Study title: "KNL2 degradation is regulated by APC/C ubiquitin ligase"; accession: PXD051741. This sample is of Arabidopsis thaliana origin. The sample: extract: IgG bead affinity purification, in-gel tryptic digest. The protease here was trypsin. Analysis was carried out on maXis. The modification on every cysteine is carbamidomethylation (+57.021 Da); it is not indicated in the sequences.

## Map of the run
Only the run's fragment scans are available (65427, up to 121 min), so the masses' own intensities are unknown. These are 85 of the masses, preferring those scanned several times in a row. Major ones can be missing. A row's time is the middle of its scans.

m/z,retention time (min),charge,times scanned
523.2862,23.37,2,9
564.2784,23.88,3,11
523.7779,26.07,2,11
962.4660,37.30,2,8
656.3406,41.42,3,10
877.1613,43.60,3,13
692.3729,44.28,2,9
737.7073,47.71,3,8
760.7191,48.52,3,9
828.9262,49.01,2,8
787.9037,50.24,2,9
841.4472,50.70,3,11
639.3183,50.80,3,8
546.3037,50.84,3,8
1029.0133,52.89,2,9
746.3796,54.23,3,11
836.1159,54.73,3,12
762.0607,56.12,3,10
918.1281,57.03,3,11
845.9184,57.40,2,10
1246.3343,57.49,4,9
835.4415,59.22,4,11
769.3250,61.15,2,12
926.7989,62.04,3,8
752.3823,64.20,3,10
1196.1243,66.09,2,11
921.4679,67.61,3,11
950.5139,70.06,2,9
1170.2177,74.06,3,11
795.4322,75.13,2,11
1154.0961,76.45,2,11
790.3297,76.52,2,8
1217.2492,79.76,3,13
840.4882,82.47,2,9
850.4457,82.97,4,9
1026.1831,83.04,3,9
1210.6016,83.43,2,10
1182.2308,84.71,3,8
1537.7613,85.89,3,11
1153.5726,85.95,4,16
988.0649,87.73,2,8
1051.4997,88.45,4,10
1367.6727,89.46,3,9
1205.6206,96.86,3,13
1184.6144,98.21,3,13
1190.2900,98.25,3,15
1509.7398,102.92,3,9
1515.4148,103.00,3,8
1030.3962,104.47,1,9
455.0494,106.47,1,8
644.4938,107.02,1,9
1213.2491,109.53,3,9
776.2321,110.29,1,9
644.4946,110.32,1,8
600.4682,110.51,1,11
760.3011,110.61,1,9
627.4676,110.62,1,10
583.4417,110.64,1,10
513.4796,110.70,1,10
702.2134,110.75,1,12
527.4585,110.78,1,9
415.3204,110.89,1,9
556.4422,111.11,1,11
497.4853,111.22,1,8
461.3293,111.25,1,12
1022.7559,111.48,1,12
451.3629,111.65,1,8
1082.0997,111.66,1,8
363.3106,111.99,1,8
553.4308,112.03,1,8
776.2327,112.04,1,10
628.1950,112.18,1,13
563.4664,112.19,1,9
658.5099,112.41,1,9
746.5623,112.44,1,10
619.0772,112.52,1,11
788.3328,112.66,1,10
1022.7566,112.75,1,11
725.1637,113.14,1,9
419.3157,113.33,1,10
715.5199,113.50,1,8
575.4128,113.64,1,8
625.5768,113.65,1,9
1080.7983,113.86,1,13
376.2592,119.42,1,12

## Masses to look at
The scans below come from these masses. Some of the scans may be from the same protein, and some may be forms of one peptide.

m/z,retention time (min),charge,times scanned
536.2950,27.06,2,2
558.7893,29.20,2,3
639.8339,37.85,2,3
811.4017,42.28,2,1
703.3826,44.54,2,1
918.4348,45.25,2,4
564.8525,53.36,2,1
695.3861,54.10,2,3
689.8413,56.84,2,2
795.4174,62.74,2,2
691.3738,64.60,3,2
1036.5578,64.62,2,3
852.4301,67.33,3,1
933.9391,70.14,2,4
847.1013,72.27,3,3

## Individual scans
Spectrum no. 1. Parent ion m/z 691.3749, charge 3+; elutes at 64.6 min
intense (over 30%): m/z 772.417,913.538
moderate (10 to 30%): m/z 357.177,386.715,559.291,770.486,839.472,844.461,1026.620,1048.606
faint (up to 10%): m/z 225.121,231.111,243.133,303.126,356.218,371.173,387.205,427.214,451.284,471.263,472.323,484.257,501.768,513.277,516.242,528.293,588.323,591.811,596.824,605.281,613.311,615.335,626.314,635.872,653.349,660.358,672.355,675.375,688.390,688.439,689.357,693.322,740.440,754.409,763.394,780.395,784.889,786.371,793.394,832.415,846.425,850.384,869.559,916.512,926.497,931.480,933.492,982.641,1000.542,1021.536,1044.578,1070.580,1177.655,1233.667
Ions assigned:
675.375 → y6
772.417 → y7 +P
386.715 → y7++
1070.580 → y10 +ANL
1233.667 → y11 +Y
243.133 → b2 +EL
356.218 → b3 +I
839.472 → b7
754.409 → y7-H2O
793.394 → y14-H2O++
225.121 → b2-H2O
451.284 → b4-H2O
371.173 → ICP internal
387.205 → IIC internal
484.257 → IICP internal
559.291 → PIYAN internal
626.314 → PSELQA internal
Likeliest peptide: ELIICPIYANLPSELQAK
Estimated confidence: probable
From: Pre-mRNA-splicing factor ATP-dependent RNA helicase DEAH1 (ESP3, Q8VY00) (or a close relative)

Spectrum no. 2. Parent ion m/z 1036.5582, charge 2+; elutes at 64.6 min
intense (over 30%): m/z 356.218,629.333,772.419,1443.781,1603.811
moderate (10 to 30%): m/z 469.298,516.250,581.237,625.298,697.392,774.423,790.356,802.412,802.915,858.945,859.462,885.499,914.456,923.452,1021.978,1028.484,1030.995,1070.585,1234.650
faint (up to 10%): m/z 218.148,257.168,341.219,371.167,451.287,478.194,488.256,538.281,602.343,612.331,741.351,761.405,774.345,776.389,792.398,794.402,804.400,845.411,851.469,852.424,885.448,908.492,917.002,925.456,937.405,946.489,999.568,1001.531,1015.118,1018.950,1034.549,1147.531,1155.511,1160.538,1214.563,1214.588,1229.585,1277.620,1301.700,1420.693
Same neutral mass as scan 1, in a different charge state and at about the same time. Shared peaks include that scan's b3, y7 and y10.
Ions assigned:
218.148 → y2 +AK
772.419 → y7
885.499 → y8 +L
1070.585 → y10 +AN
1443.781 → y13 +PIY
1603.811 → y14 +C
802.412 → y14++
858.945 → y15++ +I
356.218 → b3 +ELI
469.298 → b4 +I
629.333 → b5 +C
451.287 → b4-H2O
802.915 → y14++ 13C
Likeliest peptide: ELIICPIYANLPSELQAK
Estimated confidence: probable
From: Pre-mRNA-splicing factor ATP-dependent RNA helicase DEAH1 (ESP3, Q8VY00) (or a close relative)

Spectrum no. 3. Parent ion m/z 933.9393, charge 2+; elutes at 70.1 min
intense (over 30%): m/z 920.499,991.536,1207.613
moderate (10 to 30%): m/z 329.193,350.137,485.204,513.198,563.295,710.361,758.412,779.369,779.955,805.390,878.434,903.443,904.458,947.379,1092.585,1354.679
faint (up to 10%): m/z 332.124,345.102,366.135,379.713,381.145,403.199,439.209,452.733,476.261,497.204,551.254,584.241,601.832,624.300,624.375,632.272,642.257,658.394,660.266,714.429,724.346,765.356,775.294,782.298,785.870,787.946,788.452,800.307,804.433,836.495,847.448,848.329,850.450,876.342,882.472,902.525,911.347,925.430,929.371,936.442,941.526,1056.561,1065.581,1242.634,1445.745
Ions assigned:
329.193 → y3 +PGR
476.261 → y4 +F
563.295 → y5 +S
710.361 → y6 +F
920.499 → y8 +PI
991.536 → y9 +A
1092.585 → y10 +T
1207.613 → y11 +D
1354.679 → y12 +F
350.137 → b3 +FSD
513.198 → b4 +Y
660.266 → b5 +F
775.294 → b6 +D
876.342 → b7 +T
947.379 → b8 +A
332.124 → b3-H2O
642.257 → b5-H2O
929.371 → b8-H2O
485.204 → a4
632.272 → a5
925.430 → parent-NH3++
Likeliest peptide: FSDYFDTAPIFSFPGR
Estimated confidence: secure
From: Pre-mRNA-splicing factor ATP-dependent RNA helicase DEAH1 (ESP3, Q8VY00)

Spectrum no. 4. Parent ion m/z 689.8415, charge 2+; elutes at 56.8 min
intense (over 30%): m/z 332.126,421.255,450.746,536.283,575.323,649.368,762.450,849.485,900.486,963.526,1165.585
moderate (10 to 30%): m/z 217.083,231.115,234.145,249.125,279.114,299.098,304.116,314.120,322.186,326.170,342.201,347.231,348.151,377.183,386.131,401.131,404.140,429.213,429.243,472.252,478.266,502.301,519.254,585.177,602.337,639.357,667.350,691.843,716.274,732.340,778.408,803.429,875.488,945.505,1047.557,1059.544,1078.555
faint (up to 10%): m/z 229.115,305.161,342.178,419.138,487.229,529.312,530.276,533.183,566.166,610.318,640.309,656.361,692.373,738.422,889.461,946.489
Ions assigned:
234.145 → y2 +SK
347.231 → y3 +L
478.266 → y4 +M
575.323 → y5 +P
803.429 → y7 +LD
900.486 → y8 +P
450.746 → y8++
1047.557 → y9 +F
332.126 → b3 +MAE
314.120 → b3-H2O
326.170 → PLD internal
429.213 → PMLS internal
667.350 → PLDPML internal
Likeliest peptide: MAEFPLDPMLSK
Estimated confidence: secure
From: Pre-mRNA-splicing factor ATP-dependent RNA helicase DEAH1 (ESP3, Q8VY00) (or a close relative)

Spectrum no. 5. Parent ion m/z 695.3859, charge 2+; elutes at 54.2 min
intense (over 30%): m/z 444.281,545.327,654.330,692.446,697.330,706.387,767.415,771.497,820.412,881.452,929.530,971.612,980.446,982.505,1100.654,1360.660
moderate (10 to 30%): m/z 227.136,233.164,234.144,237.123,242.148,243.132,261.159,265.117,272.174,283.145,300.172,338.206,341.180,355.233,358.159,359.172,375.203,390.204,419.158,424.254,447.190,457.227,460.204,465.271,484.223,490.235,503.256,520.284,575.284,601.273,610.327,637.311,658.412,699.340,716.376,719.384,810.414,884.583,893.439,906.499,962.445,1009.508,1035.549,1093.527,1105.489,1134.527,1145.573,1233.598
Ions assigned:
234.144 → y2 +SK
444.281 → y4 +PI
545.327 → y5 +T
658.412 → y6 +I
771.497 → y7 +L
884.583 → y8 +L
971.612 → y9 +S
1100.654 → y10 +E
419.158 → b4
Likeliest peptide: TGMESLLITPISK
Estimated confidence: secure
From: Pre-mRNA-splicing factor ATP-dependent RNA helicase DEAH1 (ESP3, Q8VY00)

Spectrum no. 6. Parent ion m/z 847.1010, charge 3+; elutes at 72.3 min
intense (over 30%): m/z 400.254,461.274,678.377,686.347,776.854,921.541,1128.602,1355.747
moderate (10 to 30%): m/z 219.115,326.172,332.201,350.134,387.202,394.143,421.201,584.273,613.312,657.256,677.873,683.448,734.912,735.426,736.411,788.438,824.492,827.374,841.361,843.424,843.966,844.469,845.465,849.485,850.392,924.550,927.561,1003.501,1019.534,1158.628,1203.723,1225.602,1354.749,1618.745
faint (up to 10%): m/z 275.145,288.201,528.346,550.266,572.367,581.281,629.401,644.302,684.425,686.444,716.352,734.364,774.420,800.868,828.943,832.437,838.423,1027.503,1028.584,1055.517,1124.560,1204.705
Ions assigned:
824.492 → y8
921.541 → y9 +P
461.274 → y9++
736.411 → b7
849.485 → b8 +I
1225.602 → b11 +NFD
613.312 → b11++
1618.745 → b14 +FMD
1055.517 → b19++
1019.534 → y10-NH3
800.868 → b14-H2O++
394.143 → DFM internal
Likeliest peptide: SLGIHDLINFDFMDPPPAEALVK
Estimated confidence: probable
From: Pre-mRNA-splicing factor ATP-dependent RNA helicase DEAH1 (ESP3, Q8VY00)

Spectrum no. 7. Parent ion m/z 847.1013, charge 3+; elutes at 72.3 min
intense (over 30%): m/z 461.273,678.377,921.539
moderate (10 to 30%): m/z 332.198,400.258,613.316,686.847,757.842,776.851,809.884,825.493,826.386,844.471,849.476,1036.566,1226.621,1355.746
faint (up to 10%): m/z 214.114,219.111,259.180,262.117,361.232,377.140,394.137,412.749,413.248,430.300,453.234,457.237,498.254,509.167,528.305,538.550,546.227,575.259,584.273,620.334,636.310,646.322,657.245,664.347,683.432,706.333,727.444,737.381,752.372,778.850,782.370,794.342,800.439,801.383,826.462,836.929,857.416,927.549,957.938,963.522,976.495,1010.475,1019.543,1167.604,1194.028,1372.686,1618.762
The same precursor as scan 6 and at about the same time. The peaks in common include scan 6's b8, b11++, b14, y9 and y9++.
Ions assigned:
430.300 → y4
727.444 → y7 +PAE
412.749 → y8++ +P
921.539 → y9 +P
461.273 → y9++
1036.566 → y10 +D
1167.604 → y11 +M
1226.621 → y22++
849.476 → b8
963.522 → b9 +N
613.316 → b11++ +FD
1372.686 → b12 +F
686.847 → b12++
752.372 → b13++ +M
1618.762 → b14 +D
809.884 → b14++
1019.543 → y10-NH3
801.383 → b14-NH3++
262.117 → NF internal
509.167 → DFMD internal
Likeliest peptide: SLGIHDLINFDFMDPPPAEALVK
Estimated confidence: probable
From: Pre-mRNA-splicing factor ATP-dependent RNA helicase DEAH1 (ESP3, Q8VY00)

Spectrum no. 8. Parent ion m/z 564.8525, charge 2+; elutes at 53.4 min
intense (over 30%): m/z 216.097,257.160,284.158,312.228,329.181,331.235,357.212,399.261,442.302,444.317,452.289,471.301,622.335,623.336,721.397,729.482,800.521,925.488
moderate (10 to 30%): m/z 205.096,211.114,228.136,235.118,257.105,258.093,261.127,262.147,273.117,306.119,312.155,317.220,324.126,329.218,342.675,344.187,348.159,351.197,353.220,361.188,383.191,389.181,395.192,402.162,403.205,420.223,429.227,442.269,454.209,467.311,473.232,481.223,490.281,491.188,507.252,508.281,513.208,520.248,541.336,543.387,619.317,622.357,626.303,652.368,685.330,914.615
Ions assigned:
331.235 → y3 +ALK
444.317 → y4 +L
543.387 → y5 +V
729.482 → y7 +SV
800.521 → y8 +A
216.097 → b2 +TN
329.181 → b3 +L
312.155 → b3-NH3
383.191 → b4-NH3
Likeliest peptide: TNLASVVLALK
Estimated confidence: secure
From: Pre-mRNA-splicing factor ATP-dependent RNA helicase DEAH1 (ESP3, Q8VY00)

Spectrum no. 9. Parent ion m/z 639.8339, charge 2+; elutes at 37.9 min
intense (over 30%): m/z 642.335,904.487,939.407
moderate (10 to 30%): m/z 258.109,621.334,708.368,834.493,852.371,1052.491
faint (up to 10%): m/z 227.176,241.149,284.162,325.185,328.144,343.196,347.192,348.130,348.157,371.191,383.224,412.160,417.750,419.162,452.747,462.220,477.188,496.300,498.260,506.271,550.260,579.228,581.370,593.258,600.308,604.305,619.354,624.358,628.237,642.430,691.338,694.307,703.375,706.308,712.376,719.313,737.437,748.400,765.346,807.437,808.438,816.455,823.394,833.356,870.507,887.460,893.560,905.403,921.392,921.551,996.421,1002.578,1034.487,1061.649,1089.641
Ions assigned:
347.192 → y3 +AEK
462.220 → y4 +D
593.258 → y5 +M
694.307 → y6 +T
765.346 → y7 +A
852.371 → y8 +S
939.407 → y9 +S
1052.491 → y10 +I
227.176 → b2 +LL
921.392 → y9-H2O
1034.487 → y10-H2O
419.162 → ATMD internal
Likeliest peptide: LLISSATMDAEK
Estimated confidence: secure
From: Pre-mRNA-splicing factor ATP-dependent RNA helicase DEAH1 (ESP3, Q8VY00) (or a close relative)

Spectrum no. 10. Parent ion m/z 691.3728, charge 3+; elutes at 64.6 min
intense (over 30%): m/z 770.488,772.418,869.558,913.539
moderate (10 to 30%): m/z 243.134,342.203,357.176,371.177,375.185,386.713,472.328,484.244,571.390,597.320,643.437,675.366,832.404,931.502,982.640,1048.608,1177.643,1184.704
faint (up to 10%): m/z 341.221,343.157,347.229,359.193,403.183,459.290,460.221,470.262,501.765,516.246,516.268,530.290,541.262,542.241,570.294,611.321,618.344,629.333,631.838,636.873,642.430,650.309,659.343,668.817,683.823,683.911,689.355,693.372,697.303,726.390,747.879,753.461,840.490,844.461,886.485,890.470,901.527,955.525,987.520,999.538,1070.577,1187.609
Same neutral mass as scan 2, at another charge and at about the same time. Recurring here: that scan's b5, y7 and y10.
Ions assigned:
459.290 → y4
675.366 → y6 +SE
772.418 → y7 +P
386.713 → y7++
999.538 → y9 +NL
1070.577 → y10 +A
243.134 → b2 +EL
629.333 → b5 +IIC
726.390 → b6 +P
1187.609 → b10
611.321 → b5-H2O
Likeliest peptide: ELIICPIYANLPSELQAK
Estimated confidence: secure
From: Pre-mRNA-splicing factor ATP-dependent RNA helicase DEAH1 (ESP3, Q8VY00) (or a close relative)

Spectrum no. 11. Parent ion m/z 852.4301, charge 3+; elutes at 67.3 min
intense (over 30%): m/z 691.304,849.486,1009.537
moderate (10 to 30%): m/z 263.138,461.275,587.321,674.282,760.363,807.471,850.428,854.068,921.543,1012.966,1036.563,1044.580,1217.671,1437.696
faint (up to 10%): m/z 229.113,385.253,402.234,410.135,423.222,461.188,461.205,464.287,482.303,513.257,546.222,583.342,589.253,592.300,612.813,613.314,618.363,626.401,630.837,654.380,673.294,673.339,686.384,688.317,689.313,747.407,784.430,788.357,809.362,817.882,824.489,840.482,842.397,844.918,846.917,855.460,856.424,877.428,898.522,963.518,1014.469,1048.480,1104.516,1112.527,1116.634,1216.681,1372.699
Against scan 7, the neutral mass is about 15.99 Da heavier. The peaks in common include scan 7's b8, b9, b11++, b12, y9, y9++ and y10. Moved by the same mass, divided by the ion's charge: scan 7's b13++ to 760.363, b14++ to 817.882.
Ions assigned:
824.489 → y8
921.543 → y9 +P
461.275 → y9++
1036.563 → y10 +D
592.300 → y11++ +M[Oxidation]
849.486 → b8
963.518 → b9 +N
613.314 → b11++ +FD
1372.699 → b12 +F
760.363 → b13++ +M[Oxidation]
817.882 → b14++ +D
807.471 → y8-NH3
844.918 → y15-H2O++
809.362 → b14-NH3++
Likeliest peptide: SLGIHDLINFDFM[Oxidation]DPPPAEALVK
Estimated confidence: probable
From: Pre-mRNA-splicing factor ATP-dependent RNA helicase DEAH1 (ESP3, Q8VY00)

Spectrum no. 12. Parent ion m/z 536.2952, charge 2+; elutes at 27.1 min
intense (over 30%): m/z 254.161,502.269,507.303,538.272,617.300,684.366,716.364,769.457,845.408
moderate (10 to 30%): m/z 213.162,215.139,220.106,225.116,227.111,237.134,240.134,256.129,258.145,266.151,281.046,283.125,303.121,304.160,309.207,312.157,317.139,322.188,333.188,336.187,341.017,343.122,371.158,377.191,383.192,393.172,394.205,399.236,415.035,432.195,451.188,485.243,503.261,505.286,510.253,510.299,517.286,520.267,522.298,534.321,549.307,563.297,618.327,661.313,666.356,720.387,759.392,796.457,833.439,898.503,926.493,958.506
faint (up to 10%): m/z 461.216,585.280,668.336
Ions assigned:
502.269 → y4
617.300 → y5 +D
716.364 → y6 +V
845.408 → y7 +E
958.506 → y8 +I
684.366 → b6
485.243 → y4-NH3
666.356 → b6-H2O
Likeliest peptide: IIEVDNNVR
Estimated confidence: probable
From: Translocon Sec61/SecY plug domain-containing protein (AN1_LOCUS2975, A0A654EF34)

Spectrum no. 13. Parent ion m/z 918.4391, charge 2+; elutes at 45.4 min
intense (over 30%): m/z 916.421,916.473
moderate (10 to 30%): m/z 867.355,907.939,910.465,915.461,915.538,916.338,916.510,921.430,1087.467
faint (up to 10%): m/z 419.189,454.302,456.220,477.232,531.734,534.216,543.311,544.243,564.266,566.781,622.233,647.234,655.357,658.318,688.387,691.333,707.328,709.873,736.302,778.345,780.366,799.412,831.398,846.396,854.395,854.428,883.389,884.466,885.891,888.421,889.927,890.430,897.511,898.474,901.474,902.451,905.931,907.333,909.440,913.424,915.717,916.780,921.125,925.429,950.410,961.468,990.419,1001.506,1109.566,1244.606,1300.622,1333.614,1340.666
Ions assigned:
454.302 → y4
1001.506 → y9
1244.606 → y12 +GSV
780.366 → y15++ +AED
477.232 → b4
736.302 → b7 +DGS
950.410 → b9 +VD
909.440 → parent-H2O++
Likeliest peptide: LYAEDGSVDFNGNPPLK
Estimated confidence: uncertain
From: Protein NRT1/ PTR FAMILY 8.3 (NPF8.3, P46032), if the peptide is right

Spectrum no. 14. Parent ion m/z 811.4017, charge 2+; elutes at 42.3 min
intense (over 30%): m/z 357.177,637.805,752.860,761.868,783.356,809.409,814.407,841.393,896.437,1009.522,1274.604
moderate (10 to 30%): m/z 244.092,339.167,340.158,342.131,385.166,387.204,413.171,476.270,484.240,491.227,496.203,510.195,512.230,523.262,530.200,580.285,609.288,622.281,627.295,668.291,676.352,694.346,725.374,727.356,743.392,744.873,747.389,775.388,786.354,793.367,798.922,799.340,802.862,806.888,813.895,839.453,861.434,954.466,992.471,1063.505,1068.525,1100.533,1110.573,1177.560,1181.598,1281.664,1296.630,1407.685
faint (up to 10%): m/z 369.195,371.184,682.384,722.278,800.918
Ions assigned:
783.356 → y6
896.437 → y7 +L
1009.522 → y8 +L
1110.573 → y9 +T
1181.598 → y10 +A
1296.630 → y11 +D
761.868 → y13++ +PE
512.230 → b5
839.453 → b8 +TLL
1407.685 → y12-H2O
752.860 → y13-H2O++
484.240 → a5
342.131 → PED internal
627.295 → PEDATL internal
Likeliest peptide: VPEDATLLYETQDK
Estimated confidence: secure
From: Protein NRT1/ PTR FAMILY 8.3 (NPF8.3, P46032)

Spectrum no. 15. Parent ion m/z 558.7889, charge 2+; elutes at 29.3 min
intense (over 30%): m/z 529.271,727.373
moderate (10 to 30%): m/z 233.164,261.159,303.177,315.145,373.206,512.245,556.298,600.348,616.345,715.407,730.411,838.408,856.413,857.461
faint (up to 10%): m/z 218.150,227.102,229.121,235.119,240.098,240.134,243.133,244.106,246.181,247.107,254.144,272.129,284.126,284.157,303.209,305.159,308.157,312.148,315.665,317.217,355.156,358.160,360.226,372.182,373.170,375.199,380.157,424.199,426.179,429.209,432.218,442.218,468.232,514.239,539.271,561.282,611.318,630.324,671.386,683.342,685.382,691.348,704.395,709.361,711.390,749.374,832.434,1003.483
Ions assigned:
303.177 → y3 +GAR
432.218 → y4 +E
529.271 → y5 +P
630.324 → y6 +T
315.665 → y6++
727.373 → y7 +P
856.413 → y8 +E
1003.483 → y9 +F
261.159 → b2 +IF
512.245 → y5-NH3
709.361 → y7-H2O
838.408 → y8-H2O
233.164 → a2
284.126 → PEG internal
Likeliest peptide: IFEPTPEGAR
Estimated confidence: secure
From: Pre-mRNA-splicing factor ATP-dependent RNA helicase DEAH1 (ESP3, Q8VY00) (or a close relative)

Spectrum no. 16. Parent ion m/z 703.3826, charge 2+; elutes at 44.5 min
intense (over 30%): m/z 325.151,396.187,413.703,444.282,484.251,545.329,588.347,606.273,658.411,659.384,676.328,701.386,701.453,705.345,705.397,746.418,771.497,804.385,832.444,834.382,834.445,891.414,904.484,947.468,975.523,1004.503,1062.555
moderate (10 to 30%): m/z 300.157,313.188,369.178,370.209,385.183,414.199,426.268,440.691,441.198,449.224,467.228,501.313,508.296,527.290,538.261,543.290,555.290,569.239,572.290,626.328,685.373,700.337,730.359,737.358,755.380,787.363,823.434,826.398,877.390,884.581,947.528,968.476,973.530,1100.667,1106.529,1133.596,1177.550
Against scan 5, this peptide measures about 15.99 Da heavier. Shared peaks include that scan's y4, y5, y6, y7 and y8.
Ions assigned:
444.282 → y4
545.329 → y5 +T
658.411 → y6 +I
771.497 → y7 +L
884.581 → y8 +L
426.268 → y4-H2O
Likeliest peptide: TGM[Oxidation]ESLLITPISK
Estimated confidence: probable
From: Pre-mRNA-splicing factor ATP-dependent RNA helicase DEAH1 (ESP3, Q8VY00)
Likely also present: AAANTYCQLLLSQSDNNVK, charge 3, m/z 704.01; its peaks: y6 676.328, y7 804.385, y8 891.414, y9 1004.503, b10 1106.529

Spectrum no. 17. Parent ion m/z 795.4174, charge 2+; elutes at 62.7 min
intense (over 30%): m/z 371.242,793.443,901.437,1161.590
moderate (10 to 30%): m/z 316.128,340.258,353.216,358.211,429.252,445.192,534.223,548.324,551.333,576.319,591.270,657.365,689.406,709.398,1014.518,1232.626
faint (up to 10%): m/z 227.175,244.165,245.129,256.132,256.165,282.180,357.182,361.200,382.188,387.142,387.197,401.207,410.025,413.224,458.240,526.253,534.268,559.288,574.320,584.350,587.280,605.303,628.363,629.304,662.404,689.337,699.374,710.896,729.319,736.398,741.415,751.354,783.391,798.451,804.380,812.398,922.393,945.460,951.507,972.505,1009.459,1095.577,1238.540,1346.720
Ions assigned:
804.380 → y7
901.437 → y8 +P
1014.518 → y9 +L
1161.590 → y10 +F
1232.626 → y11 +A
245.129 → b2 +PF
358.211 → b3 +L
429.252 → b4 +A
576.319 → b5 +F
689.406 → b6 +L
548.324 → a5
Likeliest peptide: PFLAFLPEVQSADR
Estimated confidence: probable
From: Translocon Sec61/SecY plug domain-containing protein (AN1_LOCUS2975, A0A654EF34)

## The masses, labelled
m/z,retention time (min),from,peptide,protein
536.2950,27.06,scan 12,IIEVDNNVR,Translocon Sec61/SecY plug domain-containing protein (A0A654EF34)
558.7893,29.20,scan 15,IFEPTPEGAR,ESP3 (or a close relative)
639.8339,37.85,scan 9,LLISSATMDAEK,ESP3 (or a close relative)
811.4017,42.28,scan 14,VPEDATLLYETQDK,NPF8.3
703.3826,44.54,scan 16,TGM[Oxidation]ESLLITPISK,ESP3
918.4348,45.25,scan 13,LYAEDGSVDFNGNPPLK (uncertain),"NPF8.3, if the peptide is right"
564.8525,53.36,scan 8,TNLASVVLALK,ESP3
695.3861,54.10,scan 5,TGMESLLITPISK,ESP3
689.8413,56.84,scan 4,MAEFPLDPMLSK,ESP3 (or a close relative)
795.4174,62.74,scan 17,PFLAFLPEVQSADR,Translocon Sec61/SecY plug domain-containing protein (A0A654EF34)
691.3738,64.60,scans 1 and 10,ELIICPIYANLPSELQAK,ESP3 (or a close relative)
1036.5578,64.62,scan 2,ELIICPIYANLPSELQAK,ESP3 (or a close relative)
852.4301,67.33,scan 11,SLGIHDLINFDFM[Oxidation]DPPPAEALVK,ESP3
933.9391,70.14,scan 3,FSDYFDTAPIFSFPGR,ESP3
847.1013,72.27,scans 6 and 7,SLGIHDLINFDFMDPPPAEALVK,ESP3

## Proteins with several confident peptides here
- Scans 1, 2, 3, 4, 5, 6, 7, 8, 9, 10, 11, 15 and 16: 8 peptides of Pre-mRNA-splicing factor ATP-dependent RNA helicase DEAH1 (ESP3, Q8VY00). These scans cover residues 552-579, 645-672, 708-720, 762-795 and 819-830 of its 1044 residues. 4 of the peptides could also come from a close relative.
- Scans 12 and 17: 2 peptides of Translocon Sec61/SecY plug domain-containing protein (AN1_LOCUS2975, A0A654EF34). These scans cover residues 13-26 and 101-109 of its 475 residues.